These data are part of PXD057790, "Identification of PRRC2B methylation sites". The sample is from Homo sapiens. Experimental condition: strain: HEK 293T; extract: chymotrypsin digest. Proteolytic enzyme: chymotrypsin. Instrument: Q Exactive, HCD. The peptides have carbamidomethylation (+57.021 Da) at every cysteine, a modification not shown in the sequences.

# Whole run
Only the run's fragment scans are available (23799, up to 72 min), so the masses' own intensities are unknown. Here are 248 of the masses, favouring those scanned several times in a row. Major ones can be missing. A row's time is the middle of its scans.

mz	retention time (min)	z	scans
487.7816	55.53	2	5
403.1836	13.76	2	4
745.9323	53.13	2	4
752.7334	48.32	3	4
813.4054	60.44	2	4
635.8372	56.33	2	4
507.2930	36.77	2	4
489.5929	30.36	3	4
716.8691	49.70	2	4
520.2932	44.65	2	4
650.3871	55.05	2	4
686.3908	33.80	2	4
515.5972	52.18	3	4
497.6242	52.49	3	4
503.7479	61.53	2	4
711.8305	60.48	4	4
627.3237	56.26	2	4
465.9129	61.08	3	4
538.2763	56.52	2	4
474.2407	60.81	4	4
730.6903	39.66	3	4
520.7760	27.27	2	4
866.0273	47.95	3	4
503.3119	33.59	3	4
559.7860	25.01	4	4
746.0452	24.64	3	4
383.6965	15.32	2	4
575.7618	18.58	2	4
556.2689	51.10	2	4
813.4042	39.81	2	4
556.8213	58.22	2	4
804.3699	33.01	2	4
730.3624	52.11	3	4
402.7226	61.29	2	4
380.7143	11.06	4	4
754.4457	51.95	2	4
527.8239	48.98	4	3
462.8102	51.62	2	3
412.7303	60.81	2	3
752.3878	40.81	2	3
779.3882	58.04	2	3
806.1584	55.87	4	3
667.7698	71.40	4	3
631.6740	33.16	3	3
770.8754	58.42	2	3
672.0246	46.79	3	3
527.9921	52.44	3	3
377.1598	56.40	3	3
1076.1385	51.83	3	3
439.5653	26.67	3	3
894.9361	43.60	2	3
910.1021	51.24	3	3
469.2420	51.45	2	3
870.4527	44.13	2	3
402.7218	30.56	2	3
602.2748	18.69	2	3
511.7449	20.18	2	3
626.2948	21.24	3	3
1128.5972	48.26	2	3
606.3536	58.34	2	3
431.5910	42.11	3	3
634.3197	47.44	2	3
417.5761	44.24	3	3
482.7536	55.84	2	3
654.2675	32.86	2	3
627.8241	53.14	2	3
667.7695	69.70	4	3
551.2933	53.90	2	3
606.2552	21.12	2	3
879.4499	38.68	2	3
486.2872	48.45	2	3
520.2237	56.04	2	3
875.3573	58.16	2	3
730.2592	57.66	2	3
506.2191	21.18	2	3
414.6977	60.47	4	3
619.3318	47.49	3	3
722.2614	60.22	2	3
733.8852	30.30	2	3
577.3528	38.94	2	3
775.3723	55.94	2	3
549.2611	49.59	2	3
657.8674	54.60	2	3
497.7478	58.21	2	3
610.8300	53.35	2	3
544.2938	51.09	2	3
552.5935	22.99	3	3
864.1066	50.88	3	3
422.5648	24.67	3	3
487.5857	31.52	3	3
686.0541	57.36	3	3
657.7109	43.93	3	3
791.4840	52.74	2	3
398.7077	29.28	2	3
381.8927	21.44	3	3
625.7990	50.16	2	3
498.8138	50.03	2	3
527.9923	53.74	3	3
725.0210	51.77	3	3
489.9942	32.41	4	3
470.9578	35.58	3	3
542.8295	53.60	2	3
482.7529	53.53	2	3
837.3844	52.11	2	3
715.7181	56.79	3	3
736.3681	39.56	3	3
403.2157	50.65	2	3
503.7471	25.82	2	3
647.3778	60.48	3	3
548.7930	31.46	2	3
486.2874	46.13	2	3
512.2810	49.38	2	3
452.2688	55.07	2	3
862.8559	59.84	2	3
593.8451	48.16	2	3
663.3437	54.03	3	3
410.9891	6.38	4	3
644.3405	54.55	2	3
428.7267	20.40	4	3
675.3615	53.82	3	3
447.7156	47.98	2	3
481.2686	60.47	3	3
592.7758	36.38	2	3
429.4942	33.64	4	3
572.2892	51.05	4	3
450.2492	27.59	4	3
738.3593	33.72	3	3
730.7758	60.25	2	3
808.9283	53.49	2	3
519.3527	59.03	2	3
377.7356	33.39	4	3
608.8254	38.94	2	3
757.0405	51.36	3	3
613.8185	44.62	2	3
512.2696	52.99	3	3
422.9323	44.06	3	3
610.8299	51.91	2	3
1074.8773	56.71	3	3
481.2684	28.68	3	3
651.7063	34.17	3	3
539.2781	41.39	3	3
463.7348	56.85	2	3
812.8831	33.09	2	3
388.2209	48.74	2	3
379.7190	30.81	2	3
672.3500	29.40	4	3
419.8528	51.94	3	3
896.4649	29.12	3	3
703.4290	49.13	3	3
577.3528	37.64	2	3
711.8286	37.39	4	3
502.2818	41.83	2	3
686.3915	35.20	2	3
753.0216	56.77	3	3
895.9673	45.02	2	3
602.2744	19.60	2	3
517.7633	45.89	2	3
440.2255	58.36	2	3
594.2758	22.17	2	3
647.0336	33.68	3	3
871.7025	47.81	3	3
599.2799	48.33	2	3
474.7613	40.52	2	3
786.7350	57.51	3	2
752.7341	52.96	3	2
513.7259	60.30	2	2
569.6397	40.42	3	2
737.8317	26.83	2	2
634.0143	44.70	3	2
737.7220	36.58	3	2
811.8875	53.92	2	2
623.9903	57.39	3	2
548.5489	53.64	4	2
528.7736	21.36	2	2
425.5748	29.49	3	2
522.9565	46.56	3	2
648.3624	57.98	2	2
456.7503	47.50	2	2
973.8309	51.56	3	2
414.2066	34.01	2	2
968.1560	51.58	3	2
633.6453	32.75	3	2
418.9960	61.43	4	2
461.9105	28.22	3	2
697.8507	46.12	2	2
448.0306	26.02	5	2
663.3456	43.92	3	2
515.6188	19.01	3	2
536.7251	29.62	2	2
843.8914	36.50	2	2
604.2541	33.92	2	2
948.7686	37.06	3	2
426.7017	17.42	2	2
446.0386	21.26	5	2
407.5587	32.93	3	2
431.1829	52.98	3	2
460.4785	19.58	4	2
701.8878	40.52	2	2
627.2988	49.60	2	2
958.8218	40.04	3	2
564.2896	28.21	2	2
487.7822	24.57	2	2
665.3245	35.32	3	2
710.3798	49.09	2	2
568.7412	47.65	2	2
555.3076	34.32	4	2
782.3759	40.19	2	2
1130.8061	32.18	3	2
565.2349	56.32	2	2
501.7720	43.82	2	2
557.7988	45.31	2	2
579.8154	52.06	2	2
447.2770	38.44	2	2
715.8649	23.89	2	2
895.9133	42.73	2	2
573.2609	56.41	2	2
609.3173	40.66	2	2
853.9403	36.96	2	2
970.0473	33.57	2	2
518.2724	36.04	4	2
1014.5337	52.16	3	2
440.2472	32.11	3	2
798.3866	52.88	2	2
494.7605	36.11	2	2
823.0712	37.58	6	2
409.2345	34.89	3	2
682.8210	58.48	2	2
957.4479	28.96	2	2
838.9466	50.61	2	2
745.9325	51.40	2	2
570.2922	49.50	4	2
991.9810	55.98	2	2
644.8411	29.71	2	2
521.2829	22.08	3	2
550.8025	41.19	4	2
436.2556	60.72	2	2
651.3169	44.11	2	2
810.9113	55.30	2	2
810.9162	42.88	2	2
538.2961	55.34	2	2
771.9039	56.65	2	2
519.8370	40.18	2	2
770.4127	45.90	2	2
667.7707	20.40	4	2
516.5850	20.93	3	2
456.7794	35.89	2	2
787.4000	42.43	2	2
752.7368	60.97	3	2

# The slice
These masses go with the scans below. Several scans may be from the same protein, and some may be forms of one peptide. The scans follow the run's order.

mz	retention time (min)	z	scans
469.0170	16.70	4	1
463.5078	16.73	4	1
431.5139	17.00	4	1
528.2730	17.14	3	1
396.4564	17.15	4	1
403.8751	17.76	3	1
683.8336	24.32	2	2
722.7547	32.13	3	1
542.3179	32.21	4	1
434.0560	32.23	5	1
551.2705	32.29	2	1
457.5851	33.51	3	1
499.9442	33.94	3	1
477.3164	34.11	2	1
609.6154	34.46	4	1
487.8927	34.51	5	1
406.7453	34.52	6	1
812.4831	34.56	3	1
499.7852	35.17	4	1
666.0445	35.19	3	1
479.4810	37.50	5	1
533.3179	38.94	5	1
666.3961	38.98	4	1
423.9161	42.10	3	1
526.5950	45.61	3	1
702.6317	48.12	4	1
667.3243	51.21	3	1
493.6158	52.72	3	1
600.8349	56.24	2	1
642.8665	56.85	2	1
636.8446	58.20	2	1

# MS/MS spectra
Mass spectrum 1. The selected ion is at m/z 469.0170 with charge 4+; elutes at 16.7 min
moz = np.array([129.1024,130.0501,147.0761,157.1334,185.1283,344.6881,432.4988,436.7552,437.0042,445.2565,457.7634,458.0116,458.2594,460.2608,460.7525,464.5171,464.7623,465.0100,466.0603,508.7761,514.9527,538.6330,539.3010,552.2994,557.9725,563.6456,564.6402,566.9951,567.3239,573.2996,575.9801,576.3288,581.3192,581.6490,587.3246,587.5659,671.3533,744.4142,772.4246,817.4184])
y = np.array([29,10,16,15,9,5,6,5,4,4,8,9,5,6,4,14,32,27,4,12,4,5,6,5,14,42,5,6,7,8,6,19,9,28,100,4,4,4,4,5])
Best hit: LAKRMKEAKEKRQEQ
Confidence: confident
Alternatives: none close
From: Small ribosomal subunit protein eS6 (RPS6, P62753)
Assignments: y1-NH3 at 130.0501, y1 at 147.0761, a2 at 157.1334, b2 at 185.1283, y5(2+) at 344.6881, precursor-H2O(4+) at 464.5171, precursor-NH3(4+) at 464.7623, precursor-NH3(4+) 13C at 465.0100, y8(2+) at 508.7761, y13(3+) at 563.6456, y9(2+) at 573.2996, b14(3+) at 576.3288, y14(3+) at 587.3246, y5-NH3 at 671.3533, y6 at 817.4184

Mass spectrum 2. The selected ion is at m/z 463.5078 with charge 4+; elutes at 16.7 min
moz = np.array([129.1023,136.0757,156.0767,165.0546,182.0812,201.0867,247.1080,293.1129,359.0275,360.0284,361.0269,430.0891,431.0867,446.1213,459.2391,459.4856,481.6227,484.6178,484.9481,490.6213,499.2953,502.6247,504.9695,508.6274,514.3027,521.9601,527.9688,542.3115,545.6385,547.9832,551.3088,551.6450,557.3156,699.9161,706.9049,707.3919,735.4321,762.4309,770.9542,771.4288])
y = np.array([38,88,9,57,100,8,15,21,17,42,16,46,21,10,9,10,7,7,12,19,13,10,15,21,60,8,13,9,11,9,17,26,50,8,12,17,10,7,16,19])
Best hit: KKQRTKKNKEEAAEY
Confidence: fairly confident
Alternatives: none close
From: Small ribosomal subunit protein eS6 (RPS6, P62753)
Assignments: b2(2+) at 129.1023, imm. Y at 136.0757, y1 at 182.0812, internal EA at 201.0867, y2-H2O at 293.1129, b12(3+) at 490.6213, b13(3+) at 514.3027, b14(3+) at 557.3156, b11(2+) at 699.9161, b12(2+) at 735.4321, b13-NH3(2+) at 762.4309, b13(2+) at 770.9542

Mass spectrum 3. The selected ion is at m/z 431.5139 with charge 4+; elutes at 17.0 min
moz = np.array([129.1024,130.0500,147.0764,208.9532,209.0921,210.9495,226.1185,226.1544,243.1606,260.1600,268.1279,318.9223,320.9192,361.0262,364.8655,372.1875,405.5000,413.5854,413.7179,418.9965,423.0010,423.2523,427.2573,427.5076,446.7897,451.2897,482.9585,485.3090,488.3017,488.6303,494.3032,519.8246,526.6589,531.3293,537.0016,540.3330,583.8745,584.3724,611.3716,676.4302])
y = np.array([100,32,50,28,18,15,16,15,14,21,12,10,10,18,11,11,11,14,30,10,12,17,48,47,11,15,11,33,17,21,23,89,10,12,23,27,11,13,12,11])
Best hit: NKEGKKPRTKAPKIQ
Confidence: confident
Alternatives: none close
From: Small ribosomal subunit protein eS6 (RPS6, P62753)
Assignments: y1-NH3 at 130.0500, y1 at 147.0764, b2-NH3 at 226.1185, internal KP at 226.1544, y4(2+) at 243.1606, y2 at 260.1600, b3 at 372.1875, b11(3+) at 413.5854, precursor-NH3(4+) at 427.2573, precursor-NH3(4+) 13C at 427.5076, y12(3+) at 451.2897, y4 at 485.3090, b13(3+) at 488.6303, y13(3+) at 494.3032, y9(2+) at 519.8246, y14(3+) at 537.0016, y10(2+) at 583.8745, y10(2+) 13C at 584.3724, y12(2+) at 676.4302

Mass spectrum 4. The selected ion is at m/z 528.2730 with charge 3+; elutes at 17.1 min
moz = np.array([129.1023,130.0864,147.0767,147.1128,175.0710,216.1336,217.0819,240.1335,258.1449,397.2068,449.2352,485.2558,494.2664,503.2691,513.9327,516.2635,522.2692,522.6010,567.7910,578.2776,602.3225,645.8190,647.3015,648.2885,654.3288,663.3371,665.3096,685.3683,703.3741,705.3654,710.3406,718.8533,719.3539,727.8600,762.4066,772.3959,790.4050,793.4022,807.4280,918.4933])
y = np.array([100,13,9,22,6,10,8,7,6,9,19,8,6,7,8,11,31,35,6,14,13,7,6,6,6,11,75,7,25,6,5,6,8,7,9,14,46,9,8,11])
Best hit: SSLRASTSKSESSQK
Confidence: confident
Alternatives: none close
From: Small ribosomal subunit protein eS6 (RPS6, P62753)
Assignments: y1-H2O at 129.1023, y1-NH3 at 130.0864, a2 at 147.0767, y1 at 147.1128, b2 at 175.0710, internal SK at 216.1336, internal SE at 217.0819, y2-NH3 at 258.1449, y7(2+) at 397.2068, y4 at 449.2352, b10-H2O(2+) at 494.2664, b10(2+) at 503.2691, precursor-H2O(3+) at 522.2692, precursor-NH3(3+) at 522.6010, b11(2+) at 567.7910, y5 at 578.2776, b6 at 602.3225, b13-H2O(2+) at 645.8190, y6-H2O at 647.3015, y6-NH3 at 648.2885, y6 at 665.3096, b7-H2O at 685.3683, b7 at 703.3741, b14-NH3(2+) at 710.3406, b14(2+) at 718.8533, b14(2+) 13C at 719.3539, a8 at 762.4066, b8-H2O at 772.3959, b8 at 790.4050, y7 at 793.4022, b9 at 918.4933

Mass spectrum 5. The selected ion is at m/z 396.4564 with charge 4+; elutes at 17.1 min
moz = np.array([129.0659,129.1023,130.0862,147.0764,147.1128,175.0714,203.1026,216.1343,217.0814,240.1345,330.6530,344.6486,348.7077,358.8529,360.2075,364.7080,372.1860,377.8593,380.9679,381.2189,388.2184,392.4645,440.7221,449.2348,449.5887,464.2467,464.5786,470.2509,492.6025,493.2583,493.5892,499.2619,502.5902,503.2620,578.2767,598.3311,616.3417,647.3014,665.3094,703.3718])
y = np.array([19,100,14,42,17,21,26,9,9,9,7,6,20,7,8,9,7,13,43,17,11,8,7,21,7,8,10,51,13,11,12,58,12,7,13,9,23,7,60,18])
The same neutral mass as scan 4, at another charge and at about the same time. The peaks in common include that scan's b2, b7, y1, y4, y5 and y6.
Best hit: SSLRASTSKSESSQK
Confidence: confident
Alternatives: none close
From: Small ribosomal subunit protein eS6 (RPS6, P62753)
Assignments: y1-H2O at 129.1023, y1-NH3 at 130.0862, a2 at 147.0764, y1 at 147.1128, b2 at 175.0714, internal SK at 216.1343, internal SE at 217.0814, y8(2+) at 440.7221, y4 at 449.2348, y13(3+) at 470.2509, y14(3+) at 499.2619, y5 at 578.2767, y6-H2O at 647.3014, y6 at 665.3094, b7 at 703.3718

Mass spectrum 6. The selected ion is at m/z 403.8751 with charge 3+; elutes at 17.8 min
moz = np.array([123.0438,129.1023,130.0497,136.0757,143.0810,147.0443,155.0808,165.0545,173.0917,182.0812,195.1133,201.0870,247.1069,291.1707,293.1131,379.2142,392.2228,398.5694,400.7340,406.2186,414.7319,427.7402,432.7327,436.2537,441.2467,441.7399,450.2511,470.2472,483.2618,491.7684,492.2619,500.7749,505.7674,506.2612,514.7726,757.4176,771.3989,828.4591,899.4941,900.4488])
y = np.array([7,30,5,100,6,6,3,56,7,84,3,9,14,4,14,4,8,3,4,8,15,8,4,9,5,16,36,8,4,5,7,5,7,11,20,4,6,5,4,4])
Against scan 2, the neutral mass is about 641.40 Da lighter. Recurring here: scan 2's b2(2+) and y1. Shifted by that mass, divided by the ion's charge: that scan's b11(2+) to 379.2142 (b6(2+) here), b12(2+) to 414.7319 (b7(2+) here), b13(2+) to 450.2511 (b8(2+) here).
Best hit: KKNKEEAAEY
Confidence: confident
Alternatives: none close
From: Small ribosomal subunit protein eS6 (RPS6, P62753)
Assignments: b2(2+) at 129.1023, imm. Y at 136.0757, internal AA at 143.0810, internal EA-CO at 173.0917, y1 at 182.0812, internal EA at 201.0870, y2-H2O at 293.1131, b6(2+) at 379.2142, b7-NH3(2+) at 406.2186, b7(2+) at 414.7319, b8-H2O(2+) at 441.2467, b8-NH3(2+) at 441.7399, b8(2+) at 450.2511, b9-H2O(2+) at 505.7674, b9-NH3(2+) at 506.2612, b9(2+) at 514.7726, b6 at 757.4176, b7 at 828.4591, b8 at 899.4941

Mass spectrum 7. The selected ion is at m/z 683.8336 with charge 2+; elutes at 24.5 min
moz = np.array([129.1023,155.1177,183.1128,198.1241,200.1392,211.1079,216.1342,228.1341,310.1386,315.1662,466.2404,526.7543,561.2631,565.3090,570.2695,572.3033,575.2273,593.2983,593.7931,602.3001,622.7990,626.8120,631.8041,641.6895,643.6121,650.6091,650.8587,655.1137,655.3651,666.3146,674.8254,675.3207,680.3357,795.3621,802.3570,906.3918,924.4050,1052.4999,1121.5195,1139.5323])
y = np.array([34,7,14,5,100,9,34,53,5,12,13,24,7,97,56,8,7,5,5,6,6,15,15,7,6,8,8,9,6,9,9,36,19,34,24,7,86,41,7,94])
Best hit: NLSKEDDVRQY
Confidence: confident
Alternatives: none close
From: Small ribosomal subunit protein eS6 (RPS6, P62753)
Assignments: internal SK-H2O at 198.1241, a2 at 200.1392, b2-NH3 at 211.1079, internal SK at 216.1342, b2 at 228.1341, y2 at 310.1386, b3 at 315.1662, y3 at 466.2404, y8(2+) at 526.7543, y9-H2O(2+) at 561.2631, y4 at 565.3090, y9(2+) at 570.2695, b5 at 572.3033, b10(2+) at 593.2983, y10(2+) at 626.8120, precursor-H2O(2+) at 674.8254, precursor-NH3(2+) at 675.3207, y5 at 680.3357, y6 at 795.3621, b7 at 802.3570, y7-H2O at 906.3918, y7 at 924.4050, y8 at 1052.4999, y9-H2O at 1121.5195, y9 at 1139.5323

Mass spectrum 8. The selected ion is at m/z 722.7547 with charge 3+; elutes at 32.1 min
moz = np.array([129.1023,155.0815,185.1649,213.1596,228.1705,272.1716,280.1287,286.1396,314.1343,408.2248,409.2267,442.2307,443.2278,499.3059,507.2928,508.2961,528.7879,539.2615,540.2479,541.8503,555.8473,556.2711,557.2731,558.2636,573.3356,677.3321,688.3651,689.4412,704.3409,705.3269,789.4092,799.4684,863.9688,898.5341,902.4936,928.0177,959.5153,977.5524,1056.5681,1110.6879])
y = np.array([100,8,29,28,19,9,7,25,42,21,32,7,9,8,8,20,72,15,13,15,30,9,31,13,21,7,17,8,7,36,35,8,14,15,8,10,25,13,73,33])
Best hit: VIVKKGEKDIPGLTDTTVPR
Confidence: confident
Alternatives: none close
From: Small ribosomal subunit protein eS6 (RPS6, P62753)
Assignments: internal PG at 155.0815, a2 at 185.1649, b2 at 213.1596, internal VK at 228.1705, y2 at 272.1716, b9(2+) at 499.3059, y10(2+) at 528.7879, b10(2+) at 555.8473, y5 at 573.3356, y6 at 688.3651, y7 at 789.4092, y16(2+) at 863.9688, y8 at 902.4936, y17(2+) at 928.0177, y9 at 959.5153, y18(2+) at 977.5524, y10 at 1056.5681, b10 at 1110.6879

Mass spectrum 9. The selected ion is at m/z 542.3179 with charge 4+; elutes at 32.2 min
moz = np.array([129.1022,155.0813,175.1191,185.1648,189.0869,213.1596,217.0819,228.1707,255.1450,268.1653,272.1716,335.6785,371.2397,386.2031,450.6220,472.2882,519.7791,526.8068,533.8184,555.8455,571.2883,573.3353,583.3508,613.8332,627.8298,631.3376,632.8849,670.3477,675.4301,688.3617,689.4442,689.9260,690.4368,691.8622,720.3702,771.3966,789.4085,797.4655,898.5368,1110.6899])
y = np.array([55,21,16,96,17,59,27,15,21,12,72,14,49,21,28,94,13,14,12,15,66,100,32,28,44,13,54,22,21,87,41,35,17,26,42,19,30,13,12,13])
The same neutral mass as scan 8, at another charge and at about the same time. The peaks in common include scan 8's b2, b10, b10(2+), y2, y5, y6 and y7.
Best hit: VIVKKGEKDIPGLTDTTVPR
Confidence: confident
Alternatives: none close
From: Small ribosomal subunit protein eS6 (RPS6, P62753)
Assignments: internal PG at 155.0813, y1 at 175.1191, a2 at 185.1648, internal TD-CO at 189.0869, b2 at 213.1596, internal TD at 217.0819, internal VK at 228.1707, y2-NH3 at 255.1450, internal IPG at 268.1653, y2 at 272.1716, y6-H2O(2+) at 335.6785, y3 at 371.2397, y7-H2O(2+) at 386.2031, y4 at 472.2882, y10-H2O(2+) at 519.7791, b10(2+) at 555.8455, y5 at 573.3353, b12(2+) at 632.8849, y6-H2O at 670.3477, y6 at 688.3617, y7-H2O at 771.3966, y7 at 789.4085, b15(2+) at 797.4655, b10 at 1110.6899

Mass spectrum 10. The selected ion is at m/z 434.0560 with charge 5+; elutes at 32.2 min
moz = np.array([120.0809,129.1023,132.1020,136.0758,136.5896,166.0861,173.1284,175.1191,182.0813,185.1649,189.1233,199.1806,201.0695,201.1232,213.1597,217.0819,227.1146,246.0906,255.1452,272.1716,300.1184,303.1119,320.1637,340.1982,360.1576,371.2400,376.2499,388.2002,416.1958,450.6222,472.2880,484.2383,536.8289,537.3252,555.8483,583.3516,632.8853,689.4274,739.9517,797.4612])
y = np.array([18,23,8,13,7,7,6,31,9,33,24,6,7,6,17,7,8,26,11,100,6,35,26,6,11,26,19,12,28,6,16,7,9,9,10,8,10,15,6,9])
The same neutral mass as scan 9, at another charge and at about the same time. Shared peaks include scan 9's b2, b10(2+), b12(2+), b15(2+), y1, y2, y3 and y4.
Best hit: VIVKKGEKDIPGLTDTTVPR
Confidence: confident
Alternatives: none close
From: Small ribosomal subunit protein eS6 (RPS6, P62753)
Assignments: y2(2+) at 136.5896, internal TV-CO at 173.1284, y1 at 175.1191, a2 at 185.1649, internal TV at 201.1232, b2 at 213.1597, internal TD at 217.0819, y2-NH3 at 255.1452, y2 at 272.1716, y3 at 371.2400, y4 at 472.2880, internal PGLTD at 484.2383, b10(2+) at 555.8483, b12(2+) at 632.8853, b13(2+) at 689.4274, b14(2+) at 739.9517, b15(2+) at 797.4612

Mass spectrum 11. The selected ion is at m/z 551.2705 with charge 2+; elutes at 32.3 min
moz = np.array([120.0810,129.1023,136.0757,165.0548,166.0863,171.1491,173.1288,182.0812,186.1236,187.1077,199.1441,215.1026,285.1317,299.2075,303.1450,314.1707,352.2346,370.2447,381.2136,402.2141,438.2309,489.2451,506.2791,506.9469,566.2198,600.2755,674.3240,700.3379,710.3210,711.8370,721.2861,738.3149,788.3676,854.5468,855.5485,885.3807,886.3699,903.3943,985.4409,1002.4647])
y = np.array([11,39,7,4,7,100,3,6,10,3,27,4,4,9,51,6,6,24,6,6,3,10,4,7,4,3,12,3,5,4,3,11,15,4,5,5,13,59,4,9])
Best hit: VVDNGQSVHF
Confidence: confident
Alternatives: none close
From: Arginine--tRNA ligase, cytoplasmic (RARS1, P54136)
Assignments: imm. F at 120.0810, y1 at 166.0863, a2 at 171.1491, internal SV at 187.1077, b2 at 199.1441, internal VD at 215.1026, y2 at 303.1450, b3 at 314.1707, y3 at 402.2141, y4 at 489.2451, y5-NH3 at 600.2755, y6 at 674.3240, y7 at 788.3676, y8-H2O at 885.3807, y8-NH3 at 886.3699, y8 at 903.3943, y9-NH3 at 985.4409, y9 at 1002.4647

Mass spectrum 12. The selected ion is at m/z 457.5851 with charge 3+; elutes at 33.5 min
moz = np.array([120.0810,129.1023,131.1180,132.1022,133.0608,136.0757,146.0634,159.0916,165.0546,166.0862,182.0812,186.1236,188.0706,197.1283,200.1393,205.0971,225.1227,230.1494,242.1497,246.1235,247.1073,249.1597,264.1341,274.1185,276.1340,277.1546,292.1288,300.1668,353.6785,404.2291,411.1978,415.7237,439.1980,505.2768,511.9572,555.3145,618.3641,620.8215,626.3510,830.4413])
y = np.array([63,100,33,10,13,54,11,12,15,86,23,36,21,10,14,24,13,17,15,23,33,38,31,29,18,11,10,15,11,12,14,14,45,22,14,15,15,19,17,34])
Best hit: LQGKNPDITKAW
Confidence: confident
Alternatives: none close
From: Arginine--tRNA ligase, cytoplasmic (RARS1, P54136)
Assignments: imm. W at 159.0916, y1 at 205.0971, b2-NH3 at 225.1227, b2 at 242.1497, y2 at 276.1340, y3 at 404.2291, y7(2+) at 415.7237, y4 at 505.2768, y5 at 618.3641, y11-NH3(2+) at 620.8215, y7 at 830.4413

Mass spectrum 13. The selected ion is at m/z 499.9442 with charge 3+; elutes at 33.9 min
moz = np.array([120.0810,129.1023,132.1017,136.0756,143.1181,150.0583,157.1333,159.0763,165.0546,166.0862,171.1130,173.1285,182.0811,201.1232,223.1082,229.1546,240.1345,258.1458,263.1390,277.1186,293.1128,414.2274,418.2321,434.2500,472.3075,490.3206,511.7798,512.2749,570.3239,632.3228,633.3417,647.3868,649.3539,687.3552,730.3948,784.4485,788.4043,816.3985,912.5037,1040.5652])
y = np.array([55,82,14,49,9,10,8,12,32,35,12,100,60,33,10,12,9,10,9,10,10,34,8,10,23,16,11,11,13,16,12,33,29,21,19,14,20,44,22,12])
Best hit: TVSAVQGAHPVLRY
Confidence: confident
Alternatives: none close
From: Nucleolar protein 6 (NOL6, Q9H6R4)
Assignments: imm. Y at 136.0756, a2 at 173.1285, y1 at 182.0811, b2 at 201.1232, internal VSA-H2O at 240.1345, internal VSA at 258.1458, y9-NH3(2+) at 512.2749, y10(2+) at 570.3239, y5 at 647.3868, y12(2+) at 649.3539, y6 at 784.4485, y8 at 912.5037, y9 at 1040.5652

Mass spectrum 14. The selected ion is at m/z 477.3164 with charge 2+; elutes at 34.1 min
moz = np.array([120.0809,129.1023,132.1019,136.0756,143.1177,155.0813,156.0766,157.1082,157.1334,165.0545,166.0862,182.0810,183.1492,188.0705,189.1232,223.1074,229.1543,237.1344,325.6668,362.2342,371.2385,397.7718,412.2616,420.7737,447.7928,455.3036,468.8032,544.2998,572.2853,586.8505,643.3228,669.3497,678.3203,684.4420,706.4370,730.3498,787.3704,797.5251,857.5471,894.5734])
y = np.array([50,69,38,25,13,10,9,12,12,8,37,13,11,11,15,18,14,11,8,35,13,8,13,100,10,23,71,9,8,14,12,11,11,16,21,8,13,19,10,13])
Best hit: RLVTPRVL
Confidence: fairly confident
Alternatives: none close
From: Small ribosomal subunit protein eS6 (RPS6, P62753)
Assignments: y1 at 132.1019, b6(2+) at 362.2342, precursor-NH3(2+) at 468.8032, y6 at 684.4420, b6-NH3 at 706.4370, y7 at 797.5251

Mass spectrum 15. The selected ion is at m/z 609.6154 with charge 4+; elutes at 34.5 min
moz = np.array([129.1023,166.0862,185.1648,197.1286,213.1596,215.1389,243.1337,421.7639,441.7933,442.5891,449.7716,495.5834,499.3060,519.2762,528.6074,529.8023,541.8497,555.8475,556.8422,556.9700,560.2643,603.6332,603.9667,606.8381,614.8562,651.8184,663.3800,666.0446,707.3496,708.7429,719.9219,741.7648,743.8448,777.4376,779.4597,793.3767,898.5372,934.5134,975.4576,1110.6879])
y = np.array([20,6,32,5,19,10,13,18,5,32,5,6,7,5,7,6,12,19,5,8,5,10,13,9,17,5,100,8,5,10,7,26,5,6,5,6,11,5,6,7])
Against scan 9, this peptide measures about 269.19 Da heavier. Recurring here: that scan's b2, b10 and b10(2+).
Best hit: VIVKKGEKDIPGLTDTTVPRRL
Confidence: confident
Alternatives: none close
From: Small ribosomal subunit protein eS6 (RPS6, P62753)
Assignments: a2 at 185.1648, internal VP at 197.1286, b2 at 213.1596, internal LT at 215.1389, y7(2+) at 421.7639, b8(2+) at 441.7933, y12(3+) at 442.5891, b9(2+) at 499.3060, y9(2+) at 529.8023, b10(2+) at 555.8475, y11(2+) at 614.8562, y12(2+) at 663.3800, y18(3+) at 666.0446, y19(3+) at 708.7429, y13(2+) at 719.9219, y20(3+) at 741.7648, y14(2+) at 777.4376, y21(3+) at 779.4597, y17(2+) at 934.5134, b10 at 1110.6879

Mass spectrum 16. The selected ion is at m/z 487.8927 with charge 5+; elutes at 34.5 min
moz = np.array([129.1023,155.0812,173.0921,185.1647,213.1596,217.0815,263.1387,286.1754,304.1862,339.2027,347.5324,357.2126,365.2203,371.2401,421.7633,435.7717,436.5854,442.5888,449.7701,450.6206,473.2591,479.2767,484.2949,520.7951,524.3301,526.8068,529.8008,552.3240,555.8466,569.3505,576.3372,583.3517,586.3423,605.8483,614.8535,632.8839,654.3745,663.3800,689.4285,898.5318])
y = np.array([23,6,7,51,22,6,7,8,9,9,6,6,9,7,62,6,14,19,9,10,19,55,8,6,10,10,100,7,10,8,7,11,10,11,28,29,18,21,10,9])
The same neutral mass as scan 15, in a different charge state and at about the same time. Recurring here: scan 15's b2, b10(2+), y7(2+), y9(2+), y11(2+), y12(2+) and y12(3+).
Best hit: VIVKKGEKDIPGLTDTTVPRRL
Confidence: fairly confident
Alternatives: none close
From: Small ribosomal subunit protein eS6 (RPS6, P62753)
Assignments: internal PG at 155.0812, a2 at 185.1647, b2 at 213.1596, internal TD at 217.0815, internal KDI at 357.2126, y6(2+) at 371.2401, y7(2+) at 421.7633, y12(3+) at 442.5888, y8(2+) at 479.2767, precursor-H2O(5+) at 484.2949, y9-H2O(2+) at 520.7951, y4-NH3 at 524.3301, y9(2+) at 529.8008, b10(2+) at 555.8466, y10(2+) at 586.3423, y11-H2O(2+) at 605.8483, y11(2+) at 614.8535, b12(2+) at 632.8839, y12-H2O(2+) at 654.3745, y12(2+) at 663.3800, b13(2+) at 689.4285

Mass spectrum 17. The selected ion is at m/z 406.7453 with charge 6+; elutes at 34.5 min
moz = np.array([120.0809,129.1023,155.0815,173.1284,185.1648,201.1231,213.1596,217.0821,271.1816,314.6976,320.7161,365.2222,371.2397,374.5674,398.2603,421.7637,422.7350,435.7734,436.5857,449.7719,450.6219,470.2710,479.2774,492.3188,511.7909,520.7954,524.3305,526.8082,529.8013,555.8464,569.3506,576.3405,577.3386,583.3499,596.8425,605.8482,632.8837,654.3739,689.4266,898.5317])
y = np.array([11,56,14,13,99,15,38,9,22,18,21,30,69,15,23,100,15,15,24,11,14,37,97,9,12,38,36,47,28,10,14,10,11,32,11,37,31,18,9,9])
Same neutral mass as scan 16, at another charge and at about the same time. Shared peaks include scan 16's b2, b10(2+), b12(2+), b13(2+), y6(2+), y7(2+), y8(2+) and y9(2+).
Best hit: VIVKKGEKDIPGLTDTTVPRRL
Confidence: fairly confident
Alternatives: none close
From: Small ribosomal subunit protein eS6 (RPS6, P62753)
Assignments: internal PG at 155.0815, internal TV-CO at 173.1284, a2 at 185.1648, internal TV at 201.1231, b2 at 213.1596, internal TD at 217.0821, y4(2+) at 271.1816, y5(2+) at 320.7161, y6(2+) at 371.2397, y7(2+) at 421.7637, y8-H2O(2+) at 470.2710, y8(2+) at 479.2774, y9-H2O(2+) at 520.7954, y4-NH3 at 524.3305, y9(2+) at 529.8013, b10(2+) at 555.8464, y10-H2O(2+) at 577.3386, y11-H2O(2+) at 605.8482, b12(2+) at 632.8837, y12-H2O(2+) at 654.3739, b13(2+) at 689.4266

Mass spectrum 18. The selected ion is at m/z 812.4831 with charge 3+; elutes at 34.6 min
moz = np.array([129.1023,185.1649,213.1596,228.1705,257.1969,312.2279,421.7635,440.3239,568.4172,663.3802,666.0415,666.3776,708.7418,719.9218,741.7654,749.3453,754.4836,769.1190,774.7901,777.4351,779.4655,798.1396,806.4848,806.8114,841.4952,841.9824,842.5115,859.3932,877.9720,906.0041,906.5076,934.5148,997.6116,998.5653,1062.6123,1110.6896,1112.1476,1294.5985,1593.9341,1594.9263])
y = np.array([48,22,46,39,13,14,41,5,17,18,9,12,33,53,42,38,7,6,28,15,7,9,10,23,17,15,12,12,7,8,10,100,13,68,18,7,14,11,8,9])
The same neutral mass as scan 16, in a different charge state and at about the same time. Shared peaks include that scan's b2, y7(2+) and y12(2+).
Best hit: VIVKKGEKDIPGLTDTTVPRRL
Confidence: fairly confident
Alternatives: none close
From: Small ribosomal subunit protein eS6 (RPS6, P62753)
Assignments: a2 at 185.1649, b2 at 213.1596, internal VK at 228.1705, internal KK at 257.1969, b3 at 312.2279, y7(2+) at 421.7635, b4 at 440.3239, b5 at 568.4172, y12(2+) at 663.3802, y19(3+) at 708.7418, y13(2+) at 719.9218, y20(3+) at 741.7654, b7 at 754.4836, y14(2+) at 777.4351, y21(3+) at 779.4655, precursor-H2O(3+) at 806.4848, precursor-NH3(3+) at 806.8114, y7 at 842.5115, y16(2+) at 906.0041, y16(2+) 13C at 906.5076, y17(2+) at 934.5148, b9 at 997.6116, y18(2+) at 998.5653, y19(2+) at 1062.6123, b10 at 1110.6896, y20(2+) at 1112.1476, b15 at 1593.9341, b15 13C at 1594.9263

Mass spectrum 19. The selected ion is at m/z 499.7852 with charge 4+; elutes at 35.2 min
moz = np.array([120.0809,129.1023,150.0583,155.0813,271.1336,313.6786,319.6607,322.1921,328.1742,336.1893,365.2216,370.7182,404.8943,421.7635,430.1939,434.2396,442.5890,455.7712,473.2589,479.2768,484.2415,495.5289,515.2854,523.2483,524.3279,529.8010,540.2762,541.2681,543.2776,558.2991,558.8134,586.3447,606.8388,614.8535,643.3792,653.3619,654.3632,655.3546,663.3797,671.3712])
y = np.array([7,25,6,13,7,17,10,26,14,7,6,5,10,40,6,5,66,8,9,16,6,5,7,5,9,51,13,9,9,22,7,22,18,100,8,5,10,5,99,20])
Relative to scan 16, the neutral mass is about 439.32 Da lighter. Recurring here: scan 16's y7(2+), y8(2+), y9(2+), y10(2+), y11(2+), y12(2+) and y12(3+). Moved by the same mass, divided by the ion's charge: scan 16's b10(2+) to 336.1893 (b6(2+) here).
Best hit: KGEKDIPGLTDTTVPRRL
Confidence: fairly confident
Alternatives: none close
From: Small ribosomal subunit protein eS6 (RPS6, P62753)
Assignments: internal PG at 155.0813, b5-NH3(2+) at 271.1336, b6(2+) at 336.1893, y7(2+) at 421.7635, internal GEKD at 430.1939, y12(3+) at 442.5890, y8(2+) at 479.2768, internal PGLTD at 484.2415, precursor-NH3(4+) at 495.5289, y4-NH3 at 524.3279, y9(2+) at 529.8010, b5-H2O at 540.2762, y10(2+) at 586.3447, y11(2+) at 614.8535, a6 at 643.3792, b6-H2O at 653.3619, y12(2+) at 663.3797, b6 at 671.3712

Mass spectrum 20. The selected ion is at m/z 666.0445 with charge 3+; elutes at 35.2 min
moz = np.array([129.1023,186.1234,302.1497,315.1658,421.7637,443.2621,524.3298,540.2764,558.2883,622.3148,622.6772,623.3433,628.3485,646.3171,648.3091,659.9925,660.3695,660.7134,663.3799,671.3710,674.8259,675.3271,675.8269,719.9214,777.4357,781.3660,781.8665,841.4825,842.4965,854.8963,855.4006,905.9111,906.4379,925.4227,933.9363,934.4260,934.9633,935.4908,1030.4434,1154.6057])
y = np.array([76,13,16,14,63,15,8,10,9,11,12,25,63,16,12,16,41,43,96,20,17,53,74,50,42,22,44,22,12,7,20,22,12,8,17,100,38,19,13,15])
The same neutral mass as scan 19, in a different charge state and at about the same time. The peaks in common include scan 19's b6, y7(2+) and y12(2+).
Best hit: KGEKDIPGLTDTTVPRRL
Confidence: fairly confident
Alternatives: none close
From: Small ribosomal subunit protein eS6 (RPS6, P62753)
Assignments: b2 at 186.1234, b3 at 315.1658, y7(2+) at 421.7637, b4 at 443.2621, y4-NH3 at 524.3298, b5-H2O at 540.2764, b5 at 558.2883, y17(3+) at 623.3433, precursor-NH3(3+) at 660.3695, y12(2+) at 663.3799, b6 at 671.3710, y13(2+) at 719.9214, y14(2+) at 777.4357, y15(2+) at 841.4825, b11 at 1154.6057

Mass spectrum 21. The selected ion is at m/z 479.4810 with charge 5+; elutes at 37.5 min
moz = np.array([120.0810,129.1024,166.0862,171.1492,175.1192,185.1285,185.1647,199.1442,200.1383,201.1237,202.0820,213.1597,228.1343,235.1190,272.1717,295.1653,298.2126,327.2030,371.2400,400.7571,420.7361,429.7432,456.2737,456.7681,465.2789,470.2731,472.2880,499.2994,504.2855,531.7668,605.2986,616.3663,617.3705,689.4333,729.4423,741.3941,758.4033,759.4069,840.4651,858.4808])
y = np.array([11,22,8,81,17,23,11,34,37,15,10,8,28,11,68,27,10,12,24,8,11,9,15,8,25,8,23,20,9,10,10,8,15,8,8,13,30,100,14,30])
Against scan 10, this peptide measures about 227.12 Da heavier. Shared peaks include scan 10's y1, y2, y3 and y4.
Best hit: NLVIVKKGEKDIPGLTDTTVPR
Confidence: fairly confident
Alternatives: none close
From: Small ribosomal subunit protein eS6 (RPS6, P62753)
Assignments: y1 at 175.1192, a2 at 200.1383, b2 at 228.1343, y2 at 272.1717, b3 at 327.2030, y3 at 371.2400, y4 at 472.2880

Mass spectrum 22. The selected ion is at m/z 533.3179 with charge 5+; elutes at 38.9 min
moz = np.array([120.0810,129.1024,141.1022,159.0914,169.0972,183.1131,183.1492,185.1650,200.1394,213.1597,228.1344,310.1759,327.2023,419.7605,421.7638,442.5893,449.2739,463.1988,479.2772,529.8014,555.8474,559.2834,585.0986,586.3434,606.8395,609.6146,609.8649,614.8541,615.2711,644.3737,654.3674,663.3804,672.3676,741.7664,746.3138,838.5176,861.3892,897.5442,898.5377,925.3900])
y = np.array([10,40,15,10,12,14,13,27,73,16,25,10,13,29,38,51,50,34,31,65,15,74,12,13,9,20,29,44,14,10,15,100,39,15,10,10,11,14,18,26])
Compared with scan 15, this peptide measures about 227.12 Da heavier. The peaks in common include that scan's y7(2+), y9(2+), y11(2+), y12(2+), y12(3+) and y20(3+).
Best hit: NLVIVKKGEKDIPGLTDTTVPRRL
Confidence: fairly confident
Alternatives: none close
From: Small ribosomal subunit protein eS6 (RPS6, P62753)
Assignments: internal LV-CO at 185.1650, a2 at 200.1394, internal LV at 213.1597, b2 at 228.1344, b3-NH3 at 310.1759, b3 at 327.2023, y7(2+) at 421.7638, y12(3+) at 442.5893, y8(2+) at 479.2772, y9(2+) at 529.8014, y10(2+) at 586.3434, y11(2+) at 614.8541, y12(2+) at 663.3804, y20(3+) at 741.7664

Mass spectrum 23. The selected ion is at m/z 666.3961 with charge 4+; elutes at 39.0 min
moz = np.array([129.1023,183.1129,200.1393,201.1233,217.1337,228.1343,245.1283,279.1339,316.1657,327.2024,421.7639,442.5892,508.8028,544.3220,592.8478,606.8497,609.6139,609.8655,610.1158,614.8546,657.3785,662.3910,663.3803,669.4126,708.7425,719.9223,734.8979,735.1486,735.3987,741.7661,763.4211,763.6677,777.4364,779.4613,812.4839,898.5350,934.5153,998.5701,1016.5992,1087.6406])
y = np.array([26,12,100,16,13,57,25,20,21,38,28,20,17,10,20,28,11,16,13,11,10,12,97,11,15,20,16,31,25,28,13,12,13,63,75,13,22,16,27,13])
Same neutral mass as scan 22, at another charge and at about the same time. The peaks in common include that scan's b2, b3, y7(2+), y11(2+), y12(2+), y12(3+) and y20(3+).
Best hit: NLVIVKKGEKDIPGLTDTTVPRRL
Confidence: fairly confident
Alternatives: none close
From: Small ribosomal subunit protein eS6 (RPS6, P62753)
Assignments: internal TV-H2O at 183.1129, a2 at 200.1393, internal TV at 201.1233, b2 at 228.1343, b3 at 327.2024, y7(2+) at 421.7639, y12(3+) at 442.5892, y22(4+) at 609.6139, y22(4+) 13C at 609.8655, y22(4+) 13C2 at 610.1158, y11(2+) at 614.8546, y12(2+) at 663.3803, b12(2+) at 669.4126, y19(3+) at 708.7425, y13(2+) at 719.9223, y20(3+) at 741.7661, y14(2+) at 777.4364, y21(3+) at 779.4613, y22(3+) at 812.4839, y17(2+) at 934.5153, y18(2+) at 998.5701

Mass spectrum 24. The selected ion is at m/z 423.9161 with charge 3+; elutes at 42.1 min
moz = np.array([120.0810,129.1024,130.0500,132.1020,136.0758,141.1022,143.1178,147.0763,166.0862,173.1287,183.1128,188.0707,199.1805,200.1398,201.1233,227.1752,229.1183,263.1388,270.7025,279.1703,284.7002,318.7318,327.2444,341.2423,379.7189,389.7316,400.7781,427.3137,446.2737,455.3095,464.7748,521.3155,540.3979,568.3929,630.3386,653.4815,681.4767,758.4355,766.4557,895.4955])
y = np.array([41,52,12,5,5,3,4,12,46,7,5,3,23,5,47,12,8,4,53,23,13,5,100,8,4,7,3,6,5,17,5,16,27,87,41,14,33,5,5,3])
Best hit: DILGIKPVQRM
Confidence: fairly confident
Alternatives: none close
From: Arginine--tRNA ligase, cytoplasmic (RARS1, P54136)
Assignments: a2 at 201.1233, b2 at 229.1183, y6(2+) at 379.7189, y8(2+) at 464.7748, y9(2+) at 521.3155, y5 at 630.3386, y6 at 758.4355

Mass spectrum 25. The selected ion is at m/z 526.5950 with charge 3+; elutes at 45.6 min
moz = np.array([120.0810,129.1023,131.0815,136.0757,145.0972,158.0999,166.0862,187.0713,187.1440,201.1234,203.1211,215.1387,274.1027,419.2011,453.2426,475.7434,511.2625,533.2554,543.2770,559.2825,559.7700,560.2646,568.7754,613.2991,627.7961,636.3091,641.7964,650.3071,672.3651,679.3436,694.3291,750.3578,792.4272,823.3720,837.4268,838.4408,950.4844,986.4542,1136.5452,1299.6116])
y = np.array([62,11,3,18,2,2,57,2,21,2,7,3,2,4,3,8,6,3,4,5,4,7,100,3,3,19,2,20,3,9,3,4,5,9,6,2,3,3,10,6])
Best hit: ADLSHNRLNDYIF
Confidence: fairly confident
Alternatives: none close
From: Arginine--tRNA ligase, cytoplasmic (RARS1, P54136)
Assignments: imm. F at 120.0810, imm. Y at 136.0757, y1 at 166.0862, b2 at 187.0713, internal LS at 201.1234, b9(2+) at 511.2625, b10-H2O(2+) at 559.7700, b10-NH3(2+) at 560.2646, b10(2+) at 568.7754, b11-NH3(2+) at 641.7964, b11(2+) at 650.3071, b10 at 1136.5452, b11 at 1299.6116

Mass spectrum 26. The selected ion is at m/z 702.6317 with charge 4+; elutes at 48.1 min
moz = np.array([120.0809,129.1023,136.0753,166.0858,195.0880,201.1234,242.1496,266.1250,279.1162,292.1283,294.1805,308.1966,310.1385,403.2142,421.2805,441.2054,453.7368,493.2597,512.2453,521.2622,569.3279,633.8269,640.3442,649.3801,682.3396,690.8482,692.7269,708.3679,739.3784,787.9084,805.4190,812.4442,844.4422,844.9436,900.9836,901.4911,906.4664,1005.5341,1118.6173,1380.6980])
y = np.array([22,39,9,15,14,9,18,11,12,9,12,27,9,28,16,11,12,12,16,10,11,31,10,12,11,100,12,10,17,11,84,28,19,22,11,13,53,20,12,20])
Best hit: GHAIKAAYPDLENPPLLVTPSQQAKF with an M+2 precursor
Confidence: confident
Alternatives: none close
From: Arginine--tRNA ligase, cytoplasmic (RARS1, P54136)
Assignments: imm. F at 120.0809, imm. Y at 136.0753, y1 at 166.0858, b2 at 195.0880, internal VT at 201.1234, b3 at 266.1250, y2 at 294.1805, internal PPL at 308.1966, y7(2+) at 403.2142, internal PPLL at 421.2805, internal PSQQ at 441.2054, y8(2+) at 453.7368, internal PSQQA at 512.2453, b12(2+) at 633.8269, internal PSQQAK at 640.3442, b7 at 649.3801, b13-NH3(2+) at 682.3396, b13(2+) at 690.8482, y6 at 708.3679, b14(2+) at 739.3784, b15(2+) at 787.9084, y7 at 805.4190, b8 at 812.4442, b16(2+) at 844.4422, b16(2+) 13C at 844.9436, b17(2+) at 900.9836, b17(2+) 13C at 901.4911, y8 at 906.4664, y9 at 1005.5341, y10 at 1118.6173, b13 at 1380.6980

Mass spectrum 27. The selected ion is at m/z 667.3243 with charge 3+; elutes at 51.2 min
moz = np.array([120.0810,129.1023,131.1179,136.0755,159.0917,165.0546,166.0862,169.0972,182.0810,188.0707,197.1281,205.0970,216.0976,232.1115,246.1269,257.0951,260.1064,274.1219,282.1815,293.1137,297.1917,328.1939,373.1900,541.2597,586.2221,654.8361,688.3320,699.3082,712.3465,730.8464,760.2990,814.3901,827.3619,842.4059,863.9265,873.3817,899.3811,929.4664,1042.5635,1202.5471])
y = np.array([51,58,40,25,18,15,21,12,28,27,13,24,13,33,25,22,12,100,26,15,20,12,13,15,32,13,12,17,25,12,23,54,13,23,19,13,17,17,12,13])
Best hit: ICVPAKEDFLQLHEDW
Confidence: fairly confident
Alternatives: none close
Assignments: imm. F at 120.0810, imm. W at 159.0917, y1 at 205.0970, a2 at 246.1269, b2 at 274.1219, internal PAK at 297.1917, b3 at 373.1900, internal PAKED at 541.2597, y4 at 586.2221, internal PAKEDF at 688.3320, y5 at 699.3082, y13(2+) at 814.3901, y6 at 827.3619, y14(2+) at 863.9265, y9 at 1202.5471

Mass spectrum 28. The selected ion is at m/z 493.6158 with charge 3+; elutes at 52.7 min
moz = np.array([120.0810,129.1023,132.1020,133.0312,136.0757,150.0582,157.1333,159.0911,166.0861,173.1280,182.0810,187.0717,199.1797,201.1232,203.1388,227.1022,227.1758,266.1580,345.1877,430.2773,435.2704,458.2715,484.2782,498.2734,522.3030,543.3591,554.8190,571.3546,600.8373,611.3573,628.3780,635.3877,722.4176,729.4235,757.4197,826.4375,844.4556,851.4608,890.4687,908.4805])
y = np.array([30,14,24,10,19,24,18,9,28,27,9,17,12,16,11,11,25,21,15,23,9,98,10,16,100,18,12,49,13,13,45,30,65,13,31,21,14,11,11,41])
Best hit: RSTIIGESISRLF
Confidence: confident
Alternatives: none close
From: Arginine--tRNA ligase, cytoplasmic (RARS1, P54136)
Assignments: imm. F at 120.0810, y1 at 166.0861, internal SI-CO at 173.1280, internal GE at 187.0717, internal II-CO at 199.1797, internal SI at 201.1232, internal II at 227.1758, b3 at 345.1877, a4 at 430.2773, y3 at 435.2704, b4 at 458.2715, y4 at 522.3030, a5 at 543.3591, b5 at 571.3546, b11(2+) at 600.8373, b6 at 628.3780, y5 at 635.3877, y6 at 722.4176, a7 at 729.4235, b7 at 757.4197, b8-H2O at 826.4375, b8 at 844.4556, y7 at 851.4608, y8-H2O at 890.4687, y8 at 908.4805

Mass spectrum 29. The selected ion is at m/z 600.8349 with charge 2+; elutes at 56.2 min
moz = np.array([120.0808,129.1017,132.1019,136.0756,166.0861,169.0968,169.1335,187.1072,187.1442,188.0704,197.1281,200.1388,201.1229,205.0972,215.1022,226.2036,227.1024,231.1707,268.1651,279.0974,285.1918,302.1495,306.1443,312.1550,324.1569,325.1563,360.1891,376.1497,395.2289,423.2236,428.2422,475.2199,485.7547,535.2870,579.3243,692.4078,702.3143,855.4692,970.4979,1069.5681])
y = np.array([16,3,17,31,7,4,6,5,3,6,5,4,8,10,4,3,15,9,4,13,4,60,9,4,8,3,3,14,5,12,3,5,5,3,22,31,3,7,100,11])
Best hit: RPPLDIYDVL
Confidence: confident
Alternatives: none close
From: Nucleolar protein 6 (NOL6, Q9H6R4)
Assignments: y1 at 132.1019, imm. Y at 136.0756, internal DV-CO at 187.1072, internal DV at 215.1022, y2 at 231.1707, internal YD at 279.0974, internal PPLD at 423.2236, b7(2+) at 428.2422, b8(2+) at 485.7547, b9(2+) at 535.2870, b5 at 579.3243, b6 at 692.4078, b7 at 855.4692, b8 at 970.4979, b9 at 1069.5681

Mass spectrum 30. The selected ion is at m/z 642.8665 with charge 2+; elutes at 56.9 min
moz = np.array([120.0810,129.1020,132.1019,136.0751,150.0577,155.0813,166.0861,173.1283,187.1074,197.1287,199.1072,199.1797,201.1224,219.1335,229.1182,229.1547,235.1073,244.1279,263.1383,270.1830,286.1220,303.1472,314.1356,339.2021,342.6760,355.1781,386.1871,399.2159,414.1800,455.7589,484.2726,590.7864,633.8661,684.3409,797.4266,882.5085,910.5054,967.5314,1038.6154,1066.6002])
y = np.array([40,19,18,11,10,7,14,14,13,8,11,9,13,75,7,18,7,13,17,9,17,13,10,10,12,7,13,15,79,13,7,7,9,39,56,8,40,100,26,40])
Best hit: RGGGQLDLLGVSL
Confidence: fairly confident
Alternatives: none close
From: Chromosome transmission fidelity protein 18 homolog (CHTF18, Q8WVB6)
Assignments: y1 at 132.1019, internal VS at 187.1074, y2-H2O at 201.1224, y2 at 219.1335, internal LD at 229.1182, internal GVS at 244.1279, internal LGV at 270.1830, b7(2+) at 342.6760, b8(2+) at 399.2159, b9(2+) at 455.7589, b10(2+) at 484.2726, precursor-H2O(2+) at 633.8661, b7 at 684.3409, b8 at 797.4266, b9 at 910.5054, b10 at 967.5314, b11 at 1066.6002

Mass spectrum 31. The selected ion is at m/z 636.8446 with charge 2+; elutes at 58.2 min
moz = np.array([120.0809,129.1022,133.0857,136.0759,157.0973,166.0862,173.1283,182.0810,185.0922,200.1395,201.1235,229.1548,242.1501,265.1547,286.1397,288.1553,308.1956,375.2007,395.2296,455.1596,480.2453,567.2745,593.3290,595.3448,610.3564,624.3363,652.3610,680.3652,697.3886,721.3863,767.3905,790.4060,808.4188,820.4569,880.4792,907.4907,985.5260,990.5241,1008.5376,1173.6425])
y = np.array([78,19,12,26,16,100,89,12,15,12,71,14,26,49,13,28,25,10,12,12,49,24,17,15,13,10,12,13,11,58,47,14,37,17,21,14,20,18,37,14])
Best hit: TVSPPIGDLQVF
Confidence: confident
Alternatives: none close
From: Arginine--tRNA ligase, cytoplasmic (RARS1, P54136)
Assignments: imm. F at 120.0809, internal SP-CO at 157.0973, y1 at 166.0862, a2 at 173.1283, internal SP at 185.0922, b2 at 201.1235, internal LQ at 242.1501, y2 at 265.1547, internal IGD at 286.1397, b3 at 288.1553, internal PPI at 308.1956, y3-H2O at 375.2007, internal SPPI at 395.2296, internal PPIGD at 480.2453, internal PPIGDL at 593.3290, b6 at 595.3448, internal PIGDLQ at 624.3363, b7 at 652.3610, b8 at 767.3905, b9 at 880.4792, y9 at 985.5260, b10-H2O at 990.5241, b10 at 1008.5376

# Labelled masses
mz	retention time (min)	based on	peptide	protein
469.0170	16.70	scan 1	LAKRMKEAKEKRQEQ	RPS6
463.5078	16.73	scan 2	KKQRTKKNKEEAAEY	RPS6
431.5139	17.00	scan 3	NKEGKKPRTKAPKIQ	RPS6
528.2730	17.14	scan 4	SSLRASTSKSESSQK	RPS6
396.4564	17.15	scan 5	SSLRASTSKSESSQK	RPS6
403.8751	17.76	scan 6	KKNKEEAAEY	RPS6
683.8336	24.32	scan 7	NLSKEDDVRQY	RPS6
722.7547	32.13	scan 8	VIVKKGEKDIPGLTDTTVPR	RPS6
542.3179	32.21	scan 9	VIVKKGEKDIPGLTDTTVPR	RPS6
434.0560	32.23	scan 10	VIVKKGEKDIPGLTDTTVPR	RPS6
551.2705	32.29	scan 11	VVDNGQSVHF	RARS1
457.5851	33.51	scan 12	LQGKNPDITKAW	RARS1
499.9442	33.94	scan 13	TVSAVQGAHPVLRY	NOL6
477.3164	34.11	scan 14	RLVTPRVL	RPS6
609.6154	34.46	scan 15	VIVKKGEKDIPGLTDTTVPRRL	RPS6
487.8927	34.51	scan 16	VIVKKGEKDIPGLTDTTVPRRL	RPS6
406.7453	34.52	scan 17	VIVKKGEKDIPGLTDTTVPRRL	RPS6
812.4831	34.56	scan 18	VIVKKGEKDIPGLTDTTVPRRL	RPS6
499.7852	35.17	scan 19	KGEKDIPGLTDTTVPRRL	RPS6
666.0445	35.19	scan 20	KGEKDIPGLTDTTVPRRL	RPS6
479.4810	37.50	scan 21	NLVIVKKGEKDIPGLTDTTVPR	RPS6
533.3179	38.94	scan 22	NLVIVKKGEKDIPGLTDTTVPRRL	RPS6
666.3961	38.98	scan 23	NLVIVKKGEKDIPGLTDTTVPRRL	RPS6
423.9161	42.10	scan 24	DILGIKPVQRM	RARS1
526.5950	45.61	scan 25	ADLSHNRLNDYIF	RARS1
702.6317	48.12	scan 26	GHAIKAAYPDLENPPLLVTPSQQAKF with an M+2 precursor	RARS1
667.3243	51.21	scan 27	ICVPAKEDFLQLHEDW	-
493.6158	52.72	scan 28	RSTIIGESISRLF	RARS1
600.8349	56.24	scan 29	RPPLDIYDVL	NOL6
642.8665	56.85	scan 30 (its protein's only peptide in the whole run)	RGGGQLDLLGVSL	CHTF18 (rests on one peptide)
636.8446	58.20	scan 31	TVSPPIGDLQVF	RARS1

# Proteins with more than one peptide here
- Scans 1, 2, 3, 4, 5, 6, 7, 8, 9, 10, 14, 15, 16, 17, 18, 19, 20, 21, 22 and 23: 12 peptides of Small ribosomal subunit protein eS6 (RPS6, P62753). These scans cover residues 110-133, 146-156, 163-185, 195-209, 213-227 and 235-249 of its 249 residues.
- Scans 11, 12, 24, 25, 26, 28 and 31: 7 peptides of Arginine--tRNA ligase, cytoplasmic (RARS1, P54136). These scans cover residues 85-110, 213-225, 261-272, 297-308, 407-416, 506-518 and 650-660 of its 660 residues.
- Scans 13 and 29: 2 peptides of Nucleolar protein 6 (NOL6, Q9H6R4). These scans cover residues 682-695 and 1002-1011 of its 1146 residues.